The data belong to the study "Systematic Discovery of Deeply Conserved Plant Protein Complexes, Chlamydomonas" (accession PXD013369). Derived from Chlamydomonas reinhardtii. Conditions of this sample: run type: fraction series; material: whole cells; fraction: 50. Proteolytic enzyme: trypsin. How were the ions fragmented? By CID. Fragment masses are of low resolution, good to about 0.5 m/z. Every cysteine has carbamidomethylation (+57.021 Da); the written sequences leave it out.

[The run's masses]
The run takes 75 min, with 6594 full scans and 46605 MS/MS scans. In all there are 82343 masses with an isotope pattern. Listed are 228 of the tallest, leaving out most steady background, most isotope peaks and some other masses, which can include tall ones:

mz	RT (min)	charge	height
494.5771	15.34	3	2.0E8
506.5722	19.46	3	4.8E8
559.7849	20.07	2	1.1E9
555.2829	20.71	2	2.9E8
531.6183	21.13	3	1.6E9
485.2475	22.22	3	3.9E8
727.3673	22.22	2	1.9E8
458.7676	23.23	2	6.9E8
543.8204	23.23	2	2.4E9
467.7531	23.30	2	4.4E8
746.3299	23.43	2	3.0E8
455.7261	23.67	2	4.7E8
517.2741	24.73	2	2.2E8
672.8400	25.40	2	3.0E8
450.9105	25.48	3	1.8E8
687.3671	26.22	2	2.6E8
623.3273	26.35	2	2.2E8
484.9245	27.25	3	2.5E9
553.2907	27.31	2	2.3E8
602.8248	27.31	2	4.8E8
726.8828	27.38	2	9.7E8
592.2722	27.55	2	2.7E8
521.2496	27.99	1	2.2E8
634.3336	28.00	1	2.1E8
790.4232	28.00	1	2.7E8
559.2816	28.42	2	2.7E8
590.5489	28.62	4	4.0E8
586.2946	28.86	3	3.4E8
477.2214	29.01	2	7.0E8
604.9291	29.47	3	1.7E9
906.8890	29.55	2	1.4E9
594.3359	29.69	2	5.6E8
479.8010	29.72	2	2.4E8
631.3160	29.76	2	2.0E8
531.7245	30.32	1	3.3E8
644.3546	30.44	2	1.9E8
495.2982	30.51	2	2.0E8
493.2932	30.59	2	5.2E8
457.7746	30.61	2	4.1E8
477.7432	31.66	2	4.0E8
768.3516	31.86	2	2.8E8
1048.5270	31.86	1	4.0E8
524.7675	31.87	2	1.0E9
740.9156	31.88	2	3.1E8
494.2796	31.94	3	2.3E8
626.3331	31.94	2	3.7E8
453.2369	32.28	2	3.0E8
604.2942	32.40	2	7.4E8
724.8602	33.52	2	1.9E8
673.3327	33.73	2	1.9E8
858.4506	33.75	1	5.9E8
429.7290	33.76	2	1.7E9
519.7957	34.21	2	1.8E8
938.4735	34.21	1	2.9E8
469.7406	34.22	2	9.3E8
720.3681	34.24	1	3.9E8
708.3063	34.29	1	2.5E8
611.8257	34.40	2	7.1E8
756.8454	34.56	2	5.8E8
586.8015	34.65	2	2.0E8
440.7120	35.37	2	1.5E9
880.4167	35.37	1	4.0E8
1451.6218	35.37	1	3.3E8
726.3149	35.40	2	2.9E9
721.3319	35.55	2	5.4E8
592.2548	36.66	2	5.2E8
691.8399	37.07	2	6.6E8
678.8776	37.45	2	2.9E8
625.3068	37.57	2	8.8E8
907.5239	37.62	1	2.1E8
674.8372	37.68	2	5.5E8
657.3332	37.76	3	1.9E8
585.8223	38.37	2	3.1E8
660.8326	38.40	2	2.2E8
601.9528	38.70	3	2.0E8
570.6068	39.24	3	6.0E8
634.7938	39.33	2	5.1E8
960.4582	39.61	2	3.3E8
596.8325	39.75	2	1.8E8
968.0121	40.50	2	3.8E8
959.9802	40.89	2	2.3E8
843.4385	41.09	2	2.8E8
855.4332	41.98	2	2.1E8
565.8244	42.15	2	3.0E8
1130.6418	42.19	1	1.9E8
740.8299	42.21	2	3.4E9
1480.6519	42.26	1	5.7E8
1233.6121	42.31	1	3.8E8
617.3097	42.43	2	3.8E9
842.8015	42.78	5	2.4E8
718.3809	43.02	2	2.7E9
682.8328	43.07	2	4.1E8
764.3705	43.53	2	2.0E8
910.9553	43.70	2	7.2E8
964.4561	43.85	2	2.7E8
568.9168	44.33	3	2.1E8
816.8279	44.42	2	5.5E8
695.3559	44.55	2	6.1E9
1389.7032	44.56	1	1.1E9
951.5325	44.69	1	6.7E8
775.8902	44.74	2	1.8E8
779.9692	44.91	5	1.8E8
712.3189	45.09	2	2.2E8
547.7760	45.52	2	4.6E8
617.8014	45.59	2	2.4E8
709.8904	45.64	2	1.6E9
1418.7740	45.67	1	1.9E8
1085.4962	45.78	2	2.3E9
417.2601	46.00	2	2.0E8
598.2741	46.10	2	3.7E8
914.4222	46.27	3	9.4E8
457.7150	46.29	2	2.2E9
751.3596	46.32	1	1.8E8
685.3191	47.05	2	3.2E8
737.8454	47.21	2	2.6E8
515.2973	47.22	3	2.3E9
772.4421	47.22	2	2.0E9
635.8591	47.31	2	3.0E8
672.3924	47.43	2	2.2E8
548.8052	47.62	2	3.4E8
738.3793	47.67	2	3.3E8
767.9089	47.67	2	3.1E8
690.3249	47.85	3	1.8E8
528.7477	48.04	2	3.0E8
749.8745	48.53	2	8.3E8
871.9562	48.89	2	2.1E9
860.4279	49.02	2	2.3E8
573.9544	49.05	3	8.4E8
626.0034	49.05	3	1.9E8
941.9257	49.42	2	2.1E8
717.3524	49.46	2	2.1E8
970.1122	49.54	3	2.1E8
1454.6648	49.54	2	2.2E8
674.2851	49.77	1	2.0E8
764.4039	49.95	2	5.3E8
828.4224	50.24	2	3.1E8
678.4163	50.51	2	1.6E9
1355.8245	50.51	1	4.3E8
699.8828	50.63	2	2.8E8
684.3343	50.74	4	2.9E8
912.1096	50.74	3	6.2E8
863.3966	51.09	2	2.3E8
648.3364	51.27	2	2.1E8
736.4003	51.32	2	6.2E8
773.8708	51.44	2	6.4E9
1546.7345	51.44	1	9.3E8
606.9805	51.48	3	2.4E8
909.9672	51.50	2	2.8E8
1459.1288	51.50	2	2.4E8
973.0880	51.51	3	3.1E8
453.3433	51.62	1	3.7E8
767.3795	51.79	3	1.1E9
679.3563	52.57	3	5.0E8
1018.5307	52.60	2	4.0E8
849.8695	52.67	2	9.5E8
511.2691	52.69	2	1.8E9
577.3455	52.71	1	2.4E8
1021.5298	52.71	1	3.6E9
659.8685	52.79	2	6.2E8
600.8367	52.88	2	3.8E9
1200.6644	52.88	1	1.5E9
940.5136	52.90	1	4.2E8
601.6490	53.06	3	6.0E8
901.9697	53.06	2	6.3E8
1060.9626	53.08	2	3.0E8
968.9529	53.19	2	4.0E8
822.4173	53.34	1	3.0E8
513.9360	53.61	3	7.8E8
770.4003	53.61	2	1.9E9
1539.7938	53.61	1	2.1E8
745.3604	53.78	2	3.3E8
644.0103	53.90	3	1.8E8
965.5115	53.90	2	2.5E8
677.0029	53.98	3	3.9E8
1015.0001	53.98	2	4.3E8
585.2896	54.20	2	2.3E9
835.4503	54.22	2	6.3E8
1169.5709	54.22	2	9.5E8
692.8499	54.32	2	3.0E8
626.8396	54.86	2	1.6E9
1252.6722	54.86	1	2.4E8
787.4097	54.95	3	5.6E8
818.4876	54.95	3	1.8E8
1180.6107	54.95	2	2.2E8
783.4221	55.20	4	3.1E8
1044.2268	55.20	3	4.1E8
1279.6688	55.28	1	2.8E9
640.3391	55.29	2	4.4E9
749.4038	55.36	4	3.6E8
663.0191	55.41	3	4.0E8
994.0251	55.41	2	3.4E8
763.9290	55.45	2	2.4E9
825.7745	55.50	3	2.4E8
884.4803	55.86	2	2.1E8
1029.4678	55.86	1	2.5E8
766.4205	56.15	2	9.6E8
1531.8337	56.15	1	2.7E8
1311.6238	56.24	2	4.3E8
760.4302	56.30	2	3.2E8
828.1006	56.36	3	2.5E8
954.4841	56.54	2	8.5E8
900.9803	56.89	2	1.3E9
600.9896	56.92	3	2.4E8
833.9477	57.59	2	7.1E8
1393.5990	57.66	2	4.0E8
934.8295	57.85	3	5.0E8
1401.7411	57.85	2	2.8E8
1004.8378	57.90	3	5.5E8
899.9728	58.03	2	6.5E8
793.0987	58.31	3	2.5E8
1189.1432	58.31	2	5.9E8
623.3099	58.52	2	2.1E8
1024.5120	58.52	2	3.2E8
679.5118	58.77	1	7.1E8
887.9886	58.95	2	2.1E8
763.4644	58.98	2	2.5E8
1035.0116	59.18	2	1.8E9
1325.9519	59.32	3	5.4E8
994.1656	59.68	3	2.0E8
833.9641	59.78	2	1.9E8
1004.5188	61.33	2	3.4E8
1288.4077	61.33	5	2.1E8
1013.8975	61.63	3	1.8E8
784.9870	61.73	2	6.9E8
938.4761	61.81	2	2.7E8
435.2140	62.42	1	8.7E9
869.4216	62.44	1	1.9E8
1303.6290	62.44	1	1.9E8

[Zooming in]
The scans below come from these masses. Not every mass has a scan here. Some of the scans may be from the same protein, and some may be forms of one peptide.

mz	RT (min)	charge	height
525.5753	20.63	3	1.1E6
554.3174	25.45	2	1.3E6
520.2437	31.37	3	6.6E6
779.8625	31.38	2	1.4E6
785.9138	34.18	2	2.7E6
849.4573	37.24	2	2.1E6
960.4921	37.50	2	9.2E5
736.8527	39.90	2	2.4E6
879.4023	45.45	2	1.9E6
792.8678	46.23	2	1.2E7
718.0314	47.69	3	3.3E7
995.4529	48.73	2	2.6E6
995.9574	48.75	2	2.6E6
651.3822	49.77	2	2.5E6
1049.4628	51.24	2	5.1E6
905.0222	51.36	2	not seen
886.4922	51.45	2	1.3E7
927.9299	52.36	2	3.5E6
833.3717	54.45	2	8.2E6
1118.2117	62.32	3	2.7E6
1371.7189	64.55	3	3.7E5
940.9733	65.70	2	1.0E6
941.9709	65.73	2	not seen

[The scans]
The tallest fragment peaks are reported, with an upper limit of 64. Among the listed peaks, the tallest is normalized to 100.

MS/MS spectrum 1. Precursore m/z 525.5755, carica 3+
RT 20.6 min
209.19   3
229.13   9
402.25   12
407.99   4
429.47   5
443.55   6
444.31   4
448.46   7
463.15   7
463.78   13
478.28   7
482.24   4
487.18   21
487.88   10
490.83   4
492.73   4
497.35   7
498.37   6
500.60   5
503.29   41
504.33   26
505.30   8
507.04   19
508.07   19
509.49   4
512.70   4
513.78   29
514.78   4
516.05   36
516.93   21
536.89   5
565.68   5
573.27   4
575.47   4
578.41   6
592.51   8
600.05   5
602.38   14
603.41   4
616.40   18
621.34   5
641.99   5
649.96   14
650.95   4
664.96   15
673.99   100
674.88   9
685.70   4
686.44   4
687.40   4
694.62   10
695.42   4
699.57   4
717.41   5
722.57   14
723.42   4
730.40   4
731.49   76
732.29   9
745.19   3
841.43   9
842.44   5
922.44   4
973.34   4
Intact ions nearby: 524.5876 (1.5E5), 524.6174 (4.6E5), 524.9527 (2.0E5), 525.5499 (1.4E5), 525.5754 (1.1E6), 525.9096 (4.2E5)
Fragment ions: {"y3+": 402.25, "y4+": 503.29, "y5+": 602.38, "y6+": 717.41, "y8++": 497.35, "y10++": 616.40, "y11++": 673.99, "y12++": 731.49, "b2+": 229.13, "b8+": 973.34, "b8++": 487.18, "b9++": 536.89, "y11-H2O++": 664.96, "y5+ 13C": 603.41}
Plausible peptides:
- LDDTHM[+15.9949]EDVTQVR (very strong, 99%)

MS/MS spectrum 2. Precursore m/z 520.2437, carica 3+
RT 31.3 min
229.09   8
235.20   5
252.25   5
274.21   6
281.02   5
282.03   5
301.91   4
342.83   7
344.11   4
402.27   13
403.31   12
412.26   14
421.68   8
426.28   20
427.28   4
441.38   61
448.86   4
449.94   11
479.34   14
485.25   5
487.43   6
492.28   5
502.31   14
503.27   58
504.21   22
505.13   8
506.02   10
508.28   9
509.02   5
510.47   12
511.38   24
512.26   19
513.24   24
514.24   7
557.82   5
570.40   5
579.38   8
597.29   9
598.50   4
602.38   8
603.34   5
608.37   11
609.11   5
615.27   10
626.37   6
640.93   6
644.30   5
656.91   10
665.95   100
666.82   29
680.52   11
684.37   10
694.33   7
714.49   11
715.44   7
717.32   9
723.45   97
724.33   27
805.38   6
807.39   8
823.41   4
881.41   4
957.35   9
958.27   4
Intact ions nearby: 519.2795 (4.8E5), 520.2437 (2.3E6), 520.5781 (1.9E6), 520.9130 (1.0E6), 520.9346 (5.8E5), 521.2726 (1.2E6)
Relative to scan 1, this peptide measures about 16.00 Da lighter. The peaks in common include that scan's b2+, y3+, y4+, y5+ and y6+. Shifted by that mass, divided by the ion's charge: scan 1's b8+ to 957.35, b8++ to 479.34, y10++ to 608.37, y11++ to 665.95, y12++ to 723.45.
Fragment ions: {"y2+": 274.21, "y3+": 402.27, "y4+": 503.27, "y5+": 602.38, "y6+": 717.32, "y9++": 557.82, "y10++": 608.37, "y11++": 665.95, "y12++": 723.45, "b2+": 229.09, "b3+": 344.11, "b7++": 421.68, "b8+": 957.35, "b8++": 479.34, "b10++": 579.38, "y4-H2O+": 485.25, "y11-H2O++": 656.91, "y12-H2O++": 714.49, "y4+ 13C": 504.21, "b8+ 13C": 958.27}
Plausible peptides:
- LDDTHMEDVTQVR (very strong, 99%)

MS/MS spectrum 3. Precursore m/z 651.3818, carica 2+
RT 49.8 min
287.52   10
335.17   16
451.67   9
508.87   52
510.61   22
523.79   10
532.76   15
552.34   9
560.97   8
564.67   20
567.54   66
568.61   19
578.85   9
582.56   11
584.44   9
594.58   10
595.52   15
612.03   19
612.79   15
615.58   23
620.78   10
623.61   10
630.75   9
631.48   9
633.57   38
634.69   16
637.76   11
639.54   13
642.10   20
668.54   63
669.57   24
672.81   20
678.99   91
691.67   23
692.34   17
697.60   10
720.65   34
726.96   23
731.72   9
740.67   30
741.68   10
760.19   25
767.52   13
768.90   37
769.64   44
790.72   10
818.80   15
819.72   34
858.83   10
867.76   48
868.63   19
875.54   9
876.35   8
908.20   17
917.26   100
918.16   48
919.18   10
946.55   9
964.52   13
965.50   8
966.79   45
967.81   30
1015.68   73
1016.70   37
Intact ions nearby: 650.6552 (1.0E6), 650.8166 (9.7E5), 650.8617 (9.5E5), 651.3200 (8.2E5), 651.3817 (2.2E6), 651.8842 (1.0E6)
Fragment ions: {"y4+": 564.67, "y6+": 720.65, "y7+": 819.72, "y9+": 1015.68, "b7+": 582.56, "b8+": 639.54, "y9+ 13C": 1016.70}
Plausible peptides:
- GTGAPVVGVLLYR (strong, 90%)

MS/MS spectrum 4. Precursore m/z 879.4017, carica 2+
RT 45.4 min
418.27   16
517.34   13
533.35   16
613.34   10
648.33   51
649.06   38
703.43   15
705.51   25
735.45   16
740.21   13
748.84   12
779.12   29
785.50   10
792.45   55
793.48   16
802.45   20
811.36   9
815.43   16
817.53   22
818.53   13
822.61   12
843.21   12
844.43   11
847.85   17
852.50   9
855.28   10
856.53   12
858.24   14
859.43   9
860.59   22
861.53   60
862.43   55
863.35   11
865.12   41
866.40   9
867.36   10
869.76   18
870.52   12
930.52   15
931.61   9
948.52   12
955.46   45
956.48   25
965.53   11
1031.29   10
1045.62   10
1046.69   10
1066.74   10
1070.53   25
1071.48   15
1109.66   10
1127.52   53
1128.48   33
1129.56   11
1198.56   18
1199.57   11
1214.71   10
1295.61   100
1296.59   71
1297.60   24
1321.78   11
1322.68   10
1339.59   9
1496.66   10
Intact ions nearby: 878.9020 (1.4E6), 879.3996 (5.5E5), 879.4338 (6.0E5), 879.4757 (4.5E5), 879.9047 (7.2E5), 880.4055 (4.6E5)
Fragment ions: {"y3+": 418.27, "y4+": 517.34, "y5+": 648.33, "y6+": 735.45, "y7+": 792.45, "y8+": 955.46, "y9+": 1070.53, "y10+": 1127.52, "y11+": 1198.56, "y12+": 1295.61, "y13++": 705.51, "y14+": 1496.66, "y14++": 748.84, "y15++": 822.61, "b8+": 802.45, "b9+": 965.53, "b13+": 1339.59, "b6-NH3+": 613.34, "b9-NH3+": 948.52, "y7+ 13C": 793.48, "y8+ 13C": 956.48, "y9+ 13C": 1071.48, "y10+ 13C": 1128.48, "y11+ 13C": 1199.57, "y12+ 13C": 1296.59}
Plausible peptides:
- LFSNPAGDYGSMVNER as its M+1 isotope (very strong, 99%)

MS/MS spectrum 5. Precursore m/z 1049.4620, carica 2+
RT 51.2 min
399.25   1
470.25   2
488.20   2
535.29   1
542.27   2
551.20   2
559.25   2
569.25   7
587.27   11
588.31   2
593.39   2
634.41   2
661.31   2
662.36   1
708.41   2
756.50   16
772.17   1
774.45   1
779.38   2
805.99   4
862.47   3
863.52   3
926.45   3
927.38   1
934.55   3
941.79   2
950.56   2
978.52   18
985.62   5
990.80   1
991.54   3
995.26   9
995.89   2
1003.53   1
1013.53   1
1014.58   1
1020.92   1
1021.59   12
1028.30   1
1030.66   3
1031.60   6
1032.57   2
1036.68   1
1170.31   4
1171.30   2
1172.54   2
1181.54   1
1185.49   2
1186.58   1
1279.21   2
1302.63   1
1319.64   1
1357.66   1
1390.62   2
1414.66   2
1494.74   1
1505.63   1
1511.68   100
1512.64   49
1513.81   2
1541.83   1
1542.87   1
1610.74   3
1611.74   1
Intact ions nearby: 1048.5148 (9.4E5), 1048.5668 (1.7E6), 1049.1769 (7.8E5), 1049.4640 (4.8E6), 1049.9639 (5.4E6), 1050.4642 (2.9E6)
Fragment ions: {"y7+": 779.38, "y8+": 926.45, "y13+": 1414.66, "y14+": 1511.68, "y14++": 756.50, "y15+": 1610.74, "y15++": 805.99, "b5+": 488.20, "b6+": 587.27, "b14+": 1390.62, "b15+": 1505.63, "b5-H2O+": 470.25, "b6-H2O+": 569.25, "a6+": 559.25, "b6+ 13C": 588.31, "y8+ 13C": 927.38, "y14+ 13C": 1512.64, "y15+ 13C": 1611.74}
Plausible peptides:
- ATDEAVPGGDMQFADFAEAR (very strong, 99%)

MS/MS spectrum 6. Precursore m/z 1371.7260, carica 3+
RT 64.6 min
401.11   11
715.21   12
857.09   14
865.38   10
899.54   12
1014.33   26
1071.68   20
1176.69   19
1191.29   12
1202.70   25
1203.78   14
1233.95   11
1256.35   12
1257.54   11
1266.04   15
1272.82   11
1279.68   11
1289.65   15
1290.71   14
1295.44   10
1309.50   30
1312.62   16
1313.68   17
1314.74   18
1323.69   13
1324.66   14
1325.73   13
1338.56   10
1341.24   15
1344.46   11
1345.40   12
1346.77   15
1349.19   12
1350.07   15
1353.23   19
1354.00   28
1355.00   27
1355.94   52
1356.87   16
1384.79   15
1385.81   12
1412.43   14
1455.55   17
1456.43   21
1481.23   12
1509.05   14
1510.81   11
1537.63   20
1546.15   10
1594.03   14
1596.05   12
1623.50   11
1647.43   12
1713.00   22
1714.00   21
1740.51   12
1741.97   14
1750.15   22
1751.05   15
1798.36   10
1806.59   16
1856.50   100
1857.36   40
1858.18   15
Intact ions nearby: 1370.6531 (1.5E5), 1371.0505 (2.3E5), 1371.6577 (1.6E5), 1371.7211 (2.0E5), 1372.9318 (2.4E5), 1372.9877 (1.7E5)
Fragment ions: {"y10+": 1176.69, "y16+": 1713.00, "y16++": 857.09, "y28++": 1455.55, "b12+": 1202.70, "b13+": 1289.65, "b17+": 1741.97, "b35++": 1750.15, "b36++": 1806.59, "b14-H2O+": 1384.79, "b24-H2O++": 1191.29, "b28-H2O++": 1353.23, "b12+ 13C": 1203.78, "b13+ 13C": 1290.71, "y16+ 13C": 1714.00}
Plausible peptides:
- DGVAGLQSVVLYSLPELDGAVDTVPLGGLVGDDIYLVPER as its M+2 isotope (moderate, 80%)

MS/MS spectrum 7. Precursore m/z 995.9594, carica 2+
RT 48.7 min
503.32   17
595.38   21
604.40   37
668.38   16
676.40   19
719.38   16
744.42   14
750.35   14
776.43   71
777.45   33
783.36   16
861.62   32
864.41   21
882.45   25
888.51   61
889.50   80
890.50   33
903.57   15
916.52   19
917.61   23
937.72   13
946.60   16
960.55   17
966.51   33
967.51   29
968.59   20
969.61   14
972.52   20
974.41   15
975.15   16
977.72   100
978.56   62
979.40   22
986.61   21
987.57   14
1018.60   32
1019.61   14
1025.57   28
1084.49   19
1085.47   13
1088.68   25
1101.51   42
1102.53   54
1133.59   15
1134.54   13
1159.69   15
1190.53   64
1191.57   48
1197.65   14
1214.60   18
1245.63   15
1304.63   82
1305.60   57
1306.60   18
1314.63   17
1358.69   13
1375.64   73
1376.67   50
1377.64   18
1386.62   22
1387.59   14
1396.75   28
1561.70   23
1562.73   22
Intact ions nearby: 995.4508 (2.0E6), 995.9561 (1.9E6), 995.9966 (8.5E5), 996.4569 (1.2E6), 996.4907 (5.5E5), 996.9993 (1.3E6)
Fragment ions: {"y4+": 503.32, "y5+": 604.40, "y6+": 719.38, "y7+": 776.43, "y8+": 889.50, "y9+": 1018.60, "y10+": 1133.59, "y11+": 1190.53, "y12+": 1304.63, "y13+": 1375.64, "y14+": 1561.70, "y17++": 917.61, "b10+": 972.52, "b11+": 1101.51, "b12+": 1214.60, "b14+": 1386.62, "b7-H2O+": 668.38, "b8-NH3+": 783.36, "b11-NH3+": 1084.49, "b12-NH3+": 1197.65, "prec-H2O++": 986.61, "y7+ 13C": 777.45, "y8+ 13C": 890.50, "y9+ 13C": 1019.61, "b11-NH3+ 13C": 1085.47, "y10+ 13C": 1134.54, "y11+ 13C": 1191.57, "y12+ 13C": 1305.60, "y13+ 13C": 1376.67, "b14+ 13C": 1387.59, "y14+ 13C": 1562.73}
Plausible peptides:
- VGQGSWANGDELGDTWAAR as its M+1 isotope (very strong, 99%)

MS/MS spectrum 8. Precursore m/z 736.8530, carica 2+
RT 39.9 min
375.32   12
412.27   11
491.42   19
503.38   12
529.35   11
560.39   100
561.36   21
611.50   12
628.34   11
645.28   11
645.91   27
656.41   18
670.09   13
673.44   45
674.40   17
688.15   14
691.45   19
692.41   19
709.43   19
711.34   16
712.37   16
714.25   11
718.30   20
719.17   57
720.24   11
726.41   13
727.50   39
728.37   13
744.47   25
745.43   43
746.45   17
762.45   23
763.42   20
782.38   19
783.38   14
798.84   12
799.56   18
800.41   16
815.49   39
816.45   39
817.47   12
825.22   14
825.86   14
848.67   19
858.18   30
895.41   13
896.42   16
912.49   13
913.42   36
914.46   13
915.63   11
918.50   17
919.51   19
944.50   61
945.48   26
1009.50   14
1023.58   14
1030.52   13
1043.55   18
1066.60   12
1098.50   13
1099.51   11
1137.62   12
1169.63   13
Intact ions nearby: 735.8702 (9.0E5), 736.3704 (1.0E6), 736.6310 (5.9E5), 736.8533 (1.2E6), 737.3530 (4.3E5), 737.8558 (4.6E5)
Fragment ions: {"y3+": 375.32, "y4+": 503.38, "y5+": 560.39, "y6+": 673.44, "y7+": 744.47, "y8+": 815.49, "y9+": 944.50, "y10+": 1043.55, "b5+": 529.35, "b9+": 913.42, "b11+": 1098.50, "b12+": 1169.63, "y6-NH3+": 656.41, "y7-H2O+": 726.41, "b4-H2O+": 412.27, "b7-H2O+": 711.34, "b8-H2O+": 782.38, "b9-H2O+": 895.41, "b9-NH3+": 896.42, "y5+ 13C": 561.36, "y6+ 13C": 674.40, "b9+ 13C": 914.46, "y9+ 13C": 945.48, "b11+ 13C": 1099.51}
Plausible peptides:
- EGNEVEAALGQAER (very strong, 99%)

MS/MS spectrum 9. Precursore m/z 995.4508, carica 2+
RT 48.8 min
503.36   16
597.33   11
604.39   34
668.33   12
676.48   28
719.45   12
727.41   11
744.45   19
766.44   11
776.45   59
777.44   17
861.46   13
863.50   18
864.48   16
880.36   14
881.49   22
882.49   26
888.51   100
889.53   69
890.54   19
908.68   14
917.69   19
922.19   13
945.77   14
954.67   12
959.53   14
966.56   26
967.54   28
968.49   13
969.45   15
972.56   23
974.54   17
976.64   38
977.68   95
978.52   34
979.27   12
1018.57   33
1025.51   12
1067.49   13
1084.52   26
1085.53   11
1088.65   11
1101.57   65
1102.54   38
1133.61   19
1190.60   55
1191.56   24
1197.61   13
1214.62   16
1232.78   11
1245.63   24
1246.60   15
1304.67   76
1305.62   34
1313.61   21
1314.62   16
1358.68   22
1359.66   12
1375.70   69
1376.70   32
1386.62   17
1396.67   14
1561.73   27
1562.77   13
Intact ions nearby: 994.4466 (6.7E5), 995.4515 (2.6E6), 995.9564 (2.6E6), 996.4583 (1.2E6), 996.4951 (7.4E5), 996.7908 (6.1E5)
Fragment ions: {"y4+": 503.36, "y5+": 604.39, "y6+": 719.45, "y7+": 776.45, "y8+": 889.53, "y9+": 1018.57, "y10+": 1133.61, "y11+": 1190.60, "y12+": 1304.67, "y13+": 1375.70, "y14+": 1561.73, "y17++": 917.69, "b10+": 972.56, "b11+": 1101.57, "b12+": 1214.62, "b14+": 1386.62, "b6-H2O+": 597.33, "b7-H2O+": 668.33, "b11-NH3+": 1084.52, "b12-NH3+": 1197.61, "y13-NH3+ or a14+": 1358.68, "y7+ 13C": 777.44, "y8+ 13C": 890.54, "b11-NH3+ 13C": 1085.53, "b11+ 13C": 1102.54, "y11+ 13C": 1191.56, "y12+ 13C": 1305.62, "y13+ 13C": 1376.70, "y14+ 13C": 1562.77}
Plausible peptides:
- VGQGSWANGDELGDTWAAR (strong, 90%)

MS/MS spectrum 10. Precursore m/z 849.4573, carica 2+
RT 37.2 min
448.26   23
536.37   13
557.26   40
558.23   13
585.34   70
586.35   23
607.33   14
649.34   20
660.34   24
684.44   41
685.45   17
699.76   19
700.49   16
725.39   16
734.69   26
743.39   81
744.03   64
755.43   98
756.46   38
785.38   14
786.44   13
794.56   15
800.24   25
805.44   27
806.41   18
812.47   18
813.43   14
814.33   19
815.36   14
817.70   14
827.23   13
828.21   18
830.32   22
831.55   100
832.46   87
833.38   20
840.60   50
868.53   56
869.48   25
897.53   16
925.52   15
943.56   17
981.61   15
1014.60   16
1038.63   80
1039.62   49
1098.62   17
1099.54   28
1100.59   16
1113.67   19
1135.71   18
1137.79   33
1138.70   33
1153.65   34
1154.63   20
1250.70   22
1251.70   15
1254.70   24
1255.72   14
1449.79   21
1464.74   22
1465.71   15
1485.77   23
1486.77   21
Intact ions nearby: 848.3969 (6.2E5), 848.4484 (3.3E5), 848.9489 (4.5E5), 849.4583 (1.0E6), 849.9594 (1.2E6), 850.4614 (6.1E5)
Fragment ions: {"y4+": 448.26, "y5+": 585.34, "y6+": 684.44, "y7+": 755.43, "y8+": 868.53, "y9+": 981.61, "y10+": 1038.63, "y11+": 1153.65, "y12+": 1254.70, "y15+": 1485.77, "y15++": 743.39, "y16++": 800.24, "b7+": 660.34, "b9+": 830.32, "b10+": 943.56, "b11+": 1014.60, "b12+": 1113.67, "b13+": 1250.70, "b15+": 1464.74, "b9-H2O+": 812.47, "b10-H2O+": 925.52, "prec-H2O++": 840.60, "y5+ 13C": 586.35, "y6+ 13C": 685.45, "y7+ 13C": 756.46, "y8+ 13C": 869.48, "y10+ 13C": 1039.62, "y11+ 13C": 1154.63, "b13+ 13C": 1251.70, "y12+ 13C": 1255.72, "b15+ 13C": 1465.71, "y15+ 13C": 1486.77}
Plausible peptides:
- VLSGSTDGLIAVHDVSK (very strong, 99%)

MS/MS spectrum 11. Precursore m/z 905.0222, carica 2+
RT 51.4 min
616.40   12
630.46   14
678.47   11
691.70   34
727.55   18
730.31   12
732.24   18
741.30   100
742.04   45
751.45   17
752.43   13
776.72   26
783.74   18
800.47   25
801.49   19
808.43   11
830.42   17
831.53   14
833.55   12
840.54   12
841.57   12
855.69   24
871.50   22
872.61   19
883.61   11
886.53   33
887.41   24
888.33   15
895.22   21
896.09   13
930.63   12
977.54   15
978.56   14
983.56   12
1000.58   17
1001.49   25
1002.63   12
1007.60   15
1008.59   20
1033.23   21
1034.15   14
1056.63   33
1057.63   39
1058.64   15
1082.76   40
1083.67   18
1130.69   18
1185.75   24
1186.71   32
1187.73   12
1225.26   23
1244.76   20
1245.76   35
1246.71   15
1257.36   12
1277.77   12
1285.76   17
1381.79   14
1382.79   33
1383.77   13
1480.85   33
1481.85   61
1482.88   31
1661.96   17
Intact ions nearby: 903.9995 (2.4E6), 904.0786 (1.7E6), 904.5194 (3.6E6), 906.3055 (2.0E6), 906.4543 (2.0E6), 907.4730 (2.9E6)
Fragment ions: {"y6+": 630.46, "y8+": 800.47, "y9+": 871.50, "y10+": 1000.58, "y11+": 1057.63, "y12+": 1186.71, "y13+": 1285.76, "y15+": 1481.85, "y15++": 741.30, "y17++": 833.55, "b8+": 751.45, "b9+": 808.43, "b11+": 1008.59, "b14+": 1277.77, "b18+": 1661.96, "y10-NH3+": 983.56, "y11+ 13C": 1058.64, "y12+ 13C": 1187.73, "y15+ 13C": 1482.88}
Plausible peptides:
- AALAPVVEGQ[+0.9840]AGLVIDGVK as its M+1 isotope (strong, 90%)

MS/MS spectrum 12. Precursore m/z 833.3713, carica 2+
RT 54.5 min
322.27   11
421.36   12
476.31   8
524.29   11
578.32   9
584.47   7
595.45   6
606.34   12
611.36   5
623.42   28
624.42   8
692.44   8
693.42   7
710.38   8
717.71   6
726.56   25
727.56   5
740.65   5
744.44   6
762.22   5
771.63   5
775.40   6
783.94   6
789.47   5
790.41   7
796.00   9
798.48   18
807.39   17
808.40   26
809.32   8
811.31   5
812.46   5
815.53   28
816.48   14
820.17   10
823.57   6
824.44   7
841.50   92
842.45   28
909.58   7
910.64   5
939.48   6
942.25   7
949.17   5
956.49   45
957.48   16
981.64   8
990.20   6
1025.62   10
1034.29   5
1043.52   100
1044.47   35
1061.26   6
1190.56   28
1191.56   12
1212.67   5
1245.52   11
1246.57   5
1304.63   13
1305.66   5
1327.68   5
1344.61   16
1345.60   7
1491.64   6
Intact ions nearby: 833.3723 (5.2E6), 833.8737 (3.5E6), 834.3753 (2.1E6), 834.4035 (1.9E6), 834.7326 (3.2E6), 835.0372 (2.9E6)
Fragment ions: {"y2+": 322.27, "y4+": 584.47, "y5+": 744.44, "y6+": 841.50, "y7+": 956.49, "y8+": 1043.52, "y9+": 1190.56, "y10+": 1304.63, "y11++": 726.56, "y12++": 783.94, "b4+": 476.31, "b5+": 623.42, "b6+": 710.38, "b10+": 1245.52, "b11+": 1344.61, "b12+": 1491.64, "y7-NH3+": 939.48, "b5-NH3+": 606.34, "b6-H2O+": 692.44, "b7-H2O+": 807.39, "b7-NH3+": 808.40, "b11-NH3+": 1327.68, "a5+": 595.45, "y3+ or y6++": 421.36, "b5+ 13C": 624.42, "b7-NH3+ 13C": 809.32, "y6+ 13C": 842.45, "y7+ 13C": 957.48, "y8+ 13C": 1044.47, "y9+ 13C": 1191.56, "b10+ 13C": 1246.57, "y10+ 13C": 1305.66, "b11+ 13C": 1345.60}
Plausible peptides:
- VDFNFSDPCYVFR (very strong, 99%)

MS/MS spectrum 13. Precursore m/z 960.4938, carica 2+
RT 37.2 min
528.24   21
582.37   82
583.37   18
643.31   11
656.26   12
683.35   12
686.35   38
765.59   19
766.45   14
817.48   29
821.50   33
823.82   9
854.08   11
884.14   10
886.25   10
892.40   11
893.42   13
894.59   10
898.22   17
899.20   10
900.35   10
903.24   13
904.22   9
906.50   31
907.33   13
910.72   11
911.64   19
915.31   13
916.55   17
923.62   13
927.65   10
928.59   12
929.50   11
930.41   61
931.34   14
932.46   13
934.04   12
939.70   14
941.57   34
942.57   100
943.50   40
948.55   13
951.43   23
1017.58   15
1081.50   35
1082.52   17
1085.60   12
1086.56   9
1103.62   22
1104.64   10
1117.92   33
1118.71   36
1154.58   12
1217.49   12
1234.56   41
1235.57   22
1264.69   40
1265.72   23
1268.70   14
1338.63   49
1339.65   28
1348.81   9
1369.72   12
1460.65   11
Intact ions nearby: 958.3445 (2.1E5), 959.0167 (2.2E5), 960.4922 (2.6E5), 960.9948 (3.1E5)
Fragment ions: {"y6+": 582.37, "y9+": 821.50, "y10+": 892.40, "y14+": 1264.69, "b6+": 528.24, "b7+": 656.26, "b10+": 941.57, "b15+": 1338.63, "b12-H2O+": 1081.50, "prec-H2O++": 951.43, "y6+ 13C": 583.37, "y14+ 13C": 1265.72, "b15+ 13C": 1339.65}
Plausible peptides:
- [+42.0106]-AGASQAQPSTSAPAAPPGALK (strong, 90%)

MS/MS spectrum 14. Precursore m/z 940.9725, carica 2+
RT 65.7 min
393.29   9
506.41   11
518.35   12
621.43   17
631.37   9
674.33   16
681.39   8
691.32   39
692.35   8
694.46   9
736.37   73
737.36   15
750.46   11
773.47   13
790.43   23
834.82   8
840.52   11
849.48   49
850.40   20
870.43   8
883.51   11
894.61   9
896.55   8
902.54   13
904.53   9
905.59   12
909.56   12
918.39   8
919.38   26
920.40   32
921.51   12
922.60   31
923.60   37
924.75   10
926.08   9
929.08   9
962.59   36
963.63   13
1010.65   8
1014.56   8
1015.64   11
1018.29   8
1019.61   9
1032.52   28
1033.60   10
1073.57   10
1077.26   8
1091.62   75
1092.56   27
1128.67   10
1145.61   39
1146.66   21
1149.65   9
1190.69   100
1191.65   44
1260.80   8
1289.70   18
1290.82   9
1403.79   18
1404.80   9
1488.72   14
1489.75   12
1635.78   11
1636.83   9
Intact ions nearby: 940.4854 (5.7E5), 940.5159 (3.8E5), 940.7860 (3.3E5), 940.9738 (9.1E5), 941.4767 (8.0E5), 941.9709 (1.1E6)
Fragment ions: {"y3+": 393.29, "y4+": 506.41, "y5+": 621.43, "y6+": 736.37, "y7+": 849.48, "y8+": 962.59, "y9+": 1091.62, "y10+": 1190.69, "y11+": 1289.70, "y12+": 1403.79, "y15++": 883.51, "b6+": 691.32, "b7+": 790.43, "b8+": 919.38, "b9+": 1032.52, "b10+": 1145.61, "b13+": 1488.72, "b14+": 1635.78, "y9-H2O+": 1073.57, "b6-NH3+": 674.33, "b7-NH3+": 773.47, "b9-H2O+": 1014.56, "b10-NH3+": 1128.67, "b6+ 13C": 692.35, "y6+ 13C": 737.36, "y7+ 13C": 850.40, "y8+ 13C": 963.63, "b9+ 13C": 1033.60, "y9+ 13C": 1092.56, "b10+ 13C": 1146.66, "y10+ 13C": 1191.65, "y11+ 13C": 1290.82, "y12+ 13C": 1404.80, "b13+ 13C": 1489.75, "b14+ 13C": 1636.83}
Plausible peptides:
- DSFQNVVELLDDLFAR (very strong, 99%)

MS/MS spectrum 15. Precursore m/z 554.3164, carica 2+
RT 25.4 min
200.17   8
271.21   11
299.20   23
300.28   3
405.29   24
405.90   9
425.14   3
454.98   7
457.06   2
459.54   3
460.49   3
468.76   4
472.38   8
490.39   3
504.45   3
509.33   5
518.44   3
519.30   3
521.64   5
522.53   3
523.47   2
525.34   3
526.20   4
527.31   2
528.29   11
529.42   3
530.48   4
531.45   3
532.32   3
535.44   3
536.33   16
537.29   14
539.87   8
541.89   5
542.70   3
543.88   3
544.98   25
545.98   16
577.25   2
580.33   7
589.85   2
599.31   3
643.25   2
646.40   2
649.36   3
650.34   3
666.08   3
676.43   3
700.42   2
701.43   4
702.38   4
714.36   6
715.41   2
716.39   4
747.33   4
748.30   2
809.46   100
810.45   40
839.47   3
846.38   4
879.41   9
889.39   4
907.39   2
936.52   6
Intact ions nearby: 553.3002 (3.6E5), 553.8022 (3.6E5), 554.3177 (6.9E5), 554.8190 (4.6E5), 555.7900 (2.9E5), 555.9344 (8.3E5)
Fragment ions: {"y6+": 528.29, "y7+": 599.31, "y9+": 809.46, "y9++": 405.29, "b3+": 200.17, "b4+": 299.20, "b6+": 509.33, "b7+": 580.33, "a4+": 271.21, "y6+ 13C": 529.42, "y9+ 13C": 810.45}
Plausible peptides:
- GAAVPLAPAGGAR (very strong, 99%)

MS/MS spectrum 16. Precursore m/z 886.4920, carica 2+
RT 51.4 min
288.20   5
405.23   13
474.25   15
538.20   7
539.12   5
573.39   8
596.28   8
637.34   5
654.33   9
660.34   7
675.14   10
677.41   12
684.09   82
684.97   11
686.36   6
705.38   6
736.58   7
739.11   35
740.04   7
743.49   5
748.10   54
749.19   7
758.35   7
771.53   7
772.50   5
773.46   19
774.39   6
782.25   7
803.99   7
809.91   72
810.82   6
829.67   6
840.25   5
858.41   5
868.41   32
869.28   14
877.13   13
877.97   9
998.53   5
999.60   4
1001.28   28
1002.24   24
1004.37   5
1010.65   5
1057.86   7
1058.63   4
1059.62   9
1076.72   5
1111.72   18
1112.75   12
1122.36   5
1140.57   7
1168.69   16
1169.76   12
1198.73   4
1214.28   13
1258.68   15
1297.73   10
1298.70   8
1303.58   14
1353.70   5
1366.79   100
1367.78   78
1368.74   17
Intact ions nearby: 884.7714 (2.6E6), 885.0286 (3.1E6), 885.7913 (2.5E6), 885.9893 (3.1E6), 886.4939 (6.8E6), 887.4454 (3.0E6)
Fragment ions: {"y2+": 288.20, "y4+": 474.25, "y5+": 573.39, "y6+": 686.36, "y7+": 773.46, "y10+": 1111.72, "y11+": 1168.69, "y13+": 1366.79, "y13++": 684.09, "y14++": 748.10, "y15++": 829.67, "b3+": 405.23, "b6+": 660.34, "b9+": 998.53, "b11+": 1198.73, "b12+": 1297.73, "y13-H2O++": 675.14, "y14-H2O++": 739.11, "b8-NH3+": 868.41, "prec-H2O++": 877.13, "y7+ 13C": 774.39, "b8-NH3+ 13C": 869.28, "y10+ 13C": 1112.75, "y11+ 13C": 1169.76, "b12+ 13C": 1298.70, "y13+ 13C": 1367.78}
Plausible peptides:
- LYQPTGPQLSLVGELR as its M+1 isotope (very strong, 99%)

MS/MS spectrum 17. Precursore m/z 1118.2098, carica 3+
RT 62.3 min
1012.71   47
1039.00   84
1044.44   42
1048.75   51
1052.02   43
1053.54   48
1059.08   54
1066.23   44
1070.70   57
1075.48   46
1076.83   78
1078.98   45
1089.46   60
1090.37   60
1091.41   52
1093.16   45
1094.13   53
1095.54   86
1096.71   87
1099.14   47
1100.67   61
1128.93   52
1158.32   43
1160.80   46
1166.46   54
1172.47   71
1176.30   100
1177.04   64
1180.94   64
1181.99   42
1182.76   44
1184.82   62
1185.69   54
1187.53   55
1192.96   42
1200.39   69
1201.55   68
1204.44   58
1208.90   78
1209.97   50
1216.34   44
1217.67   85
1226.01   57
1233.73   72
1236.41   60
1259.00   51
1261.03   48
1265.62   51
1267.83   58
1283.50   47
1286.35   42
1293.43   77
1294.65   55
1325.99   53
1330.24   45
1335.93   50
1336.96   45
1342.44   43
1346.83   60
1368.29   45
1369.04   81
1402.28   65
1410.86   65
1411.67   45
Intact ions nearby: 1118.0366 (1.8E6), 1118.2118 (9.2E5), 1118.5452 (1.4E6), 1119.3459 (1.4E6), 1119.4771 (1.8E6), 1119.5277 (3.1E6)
Fragment ions: nothing assigned
Plausible peptides: none found

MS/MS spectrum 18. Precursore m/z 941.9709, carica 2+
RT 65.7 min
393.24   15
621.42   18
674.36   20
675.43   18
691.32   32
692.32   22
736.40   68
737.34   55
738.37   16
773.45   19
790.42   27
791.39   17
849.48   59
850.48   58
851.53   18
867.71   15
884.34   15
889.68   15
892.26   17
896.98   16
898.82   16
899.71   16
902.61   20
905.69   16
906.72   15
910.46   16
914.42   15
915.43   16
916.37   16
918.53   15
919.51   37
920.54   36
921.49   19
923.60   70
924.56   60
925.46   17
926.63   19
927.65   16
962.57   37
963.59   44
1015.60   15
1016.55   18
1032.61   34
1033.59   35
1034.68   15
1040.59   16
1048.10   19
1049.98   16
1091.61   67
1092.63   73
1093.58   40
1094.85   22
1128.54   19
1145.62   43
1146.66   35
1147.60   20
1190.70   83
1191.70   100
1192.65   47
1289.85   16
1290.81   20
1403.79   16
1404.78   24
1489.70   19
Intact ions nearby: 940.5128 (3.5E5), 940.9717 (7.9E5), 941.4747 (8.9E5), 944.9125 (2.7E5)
Fragment ions: {"y3+": 393.24, "y5+": 621.42, "y6+": 736.40, "y7+": 849.48, "y8+": 962.57, "y9+": 1091.61, "y10+": 1190.70, "y11+": 1289.85, "y12+": 1404.78, "b6+": 692.32, "b7+": 791.39, "b9+": 1033.59, "b13+": 1489.70, "b6-H2O+": 674.36, "b7-H2O+": 773.45, "b9-H2O+": 1015.60, "b9-NH3+": 1016.55, "b10-H2O+": 1128.54, "b9+ 13C": 1034.68}
Plausible peptides:
- DSFQN[+0.9840]VVELLDDLFAR as its M+1 isotope (weak, 60%)
- DSFQ[+0.9840]NVVELLDDLFAR as its M+1 isotope (very weak, 30%)

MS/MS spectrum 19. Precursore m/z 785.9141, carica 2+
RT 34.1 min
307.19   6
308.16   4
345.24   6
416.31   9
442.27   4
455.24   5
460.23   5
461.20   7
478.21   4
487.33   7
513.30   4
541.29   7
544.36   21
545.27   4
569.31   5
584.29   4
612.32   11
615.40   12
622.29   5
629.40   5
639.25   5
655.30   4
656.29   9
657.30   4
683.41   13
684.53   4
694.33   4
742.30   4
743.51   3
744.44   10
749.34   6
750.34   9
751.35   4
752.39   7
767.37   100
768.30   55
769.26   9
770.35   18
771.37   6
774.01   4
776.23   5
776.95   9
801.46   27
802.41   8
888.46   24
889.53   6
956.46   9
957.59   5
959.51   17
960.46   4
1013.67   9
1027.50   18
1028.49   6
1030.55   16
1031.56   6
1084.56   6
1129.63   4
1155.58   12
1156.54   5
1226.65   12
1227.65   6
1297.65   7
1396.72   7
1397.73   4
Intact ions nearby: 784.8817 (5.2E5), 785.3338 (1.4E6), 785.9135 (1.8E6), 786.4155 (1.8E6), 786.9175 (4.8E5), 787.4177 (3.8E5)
Fragment ions: {"y3+": 345.24, "y4+": 416.31, "y5+": 487.33, "y6+": 544.36, "y7+": 615.40, "y8+": 744.44, "y9+": 801.46, "y10+": 888.46, "y11+": 959.51, "y12+": 1030.55, "y13+": 1129.63, "y17++": 750.34, "b5+": 442.27, "b6+": 541.29, "b7+": 612.32, "b8+": 683.41, "b9+": 770.35, "b11+": 956.46, "b12+": 1027.50, "b13+": 1084.56, "b14+": 1155.58, "b15+": 1226.65, "b16+": 1297.65, "b17+": 1396.72, "b9-H2O+": 752.39, "a6+": 513.30, "a7+": 584.29, "prec-H2O++": 776.95, "y6+ 13C": 545.27, "b8+ 13C": 684.53, "b9+ 13C": 771.37, "y9+ 13C": 802.41, "y10+ 13C": 889.53, "b11+ 13C": 957.59, "y11+ 13C": 960.46, "b12+ 13C": 1028.49, "y12+ 13C": 1031.56, "b14+ 13C": 1156.54, "b15+ 13C": 1227.65, "b17+ 13C": 1397.73}
Plausible peptides:
- AAVEAVAASGEAGAAAVR (very strong, 99%)

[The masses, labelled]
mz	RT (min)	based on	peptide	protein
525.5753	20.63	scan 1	LDDTHM[+15.9949]EDVTQVR	Uncharacterized protein (A0A2K3DXJ1)
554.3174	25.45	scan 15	GAAVPLAPAGGAR	magnesium chelatase (A0A2K3D8F4)
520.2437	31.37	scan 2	LDDTHMEDVTQVR	Uncharacterized protein (A0A2K3DXJ1)
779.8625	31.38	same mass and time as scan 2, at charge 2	LDDTHMEDVTQVR	Uncharacterized protein (A0A2K3DXJ1)
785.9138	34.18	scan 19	AAVEAVAASGEAGAAAVR	magnesium chelatase (A0A2K3D8F4)
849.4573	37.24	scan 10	VLSGSTDGLIAVHDVSK	Uncharacterized protein (A0A2K3DXJ1)
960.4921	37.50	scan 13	[+42.0106]-AGASQAQPSTSAPAAPPGALK	Uncharacterized protein (A0A2K3DXJ1)
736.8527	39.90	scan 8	EGNEVEAALGQAER	magnesium chelatase (A0A2K3D8F4)
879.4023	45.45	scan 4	LFSNPAGDYGSMVNER as its M+1 isotope	magnesium chelatase (A0A2K3D8F4)
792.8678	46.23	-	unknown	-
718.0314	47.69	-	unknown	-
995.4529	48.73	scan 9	VGQGSWANGDELGDTWAAR	magnesium chelatase (A0A2K3D8F4)
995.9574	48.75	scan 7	VGQGSWANGDELGDTWAAR as its M+1 isotope	magnesium chelatase (A0A2K3D8F4)
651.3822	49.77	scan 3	GTGAPVVGVLLYR	magnesium chelatase (A0A2K3D8F4)
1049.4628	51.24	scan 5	ATDEAVPGGDMQFADFAEAR	Uncharacterized protein (A0A2K3DXJ1)
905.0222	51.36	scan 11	AALAPVVEGQ[+0.9840]AGLVIDGVK as its M+1 isotope	magnesium chelatase (A0A2K3D8F4)
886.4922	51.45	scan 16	LYQPTGPQLSLVGELR as its M+1 isotope	Uncharacterized protein (A0A2K3DXJ1)
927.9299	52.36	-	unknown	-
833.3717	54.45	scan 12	VDFNFSDPCYVFR	Uncharacterized protein (A0A2K3DXJ1)
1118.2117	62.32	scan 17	unknown	-
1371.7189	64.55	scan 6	DGVAGLQSVVLYSLPELDGAVDTVPLGGLVGDDIYLVPER as its M+2 isotope (uncertain)	magnesium chelatase (A0A2K3D8F4), if the peptide is right
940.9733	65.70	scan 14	DSFQNVVELLDDLFAR	magnesium chelatase (A0A2K3D8F4)
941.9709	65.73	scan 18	DSFQN[+0.9840]VVELLDDLFAR as its M+1 isotope (uncertain)	magnesium chelatase (A0A2K3D8F4)

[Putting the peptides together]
- Scans 1, 2, 5, 10, 12, 13 and 16: 6 peptides of Uncharacterized protein (CHLRE_03g178050v5, A0A2K3DXJ1). These scans cover residues 2-22, 32-44, 65-80, 165-177, 184-200 and 248-267 of its 451 residues.
- Scans 3, 4, 7, 8, 9, 11, 14, 15, 18 and 19: 8 peptides of magnesium chelatase (CHLRE_11g477625v5, A0A2K3D8F4). These scans cover residues 257-270, 299-311, 567-579, 1098-1116, 1265-1282, 1487-1502 and 1535-1569 of its 1823 residues. Scan 6 may belong here too.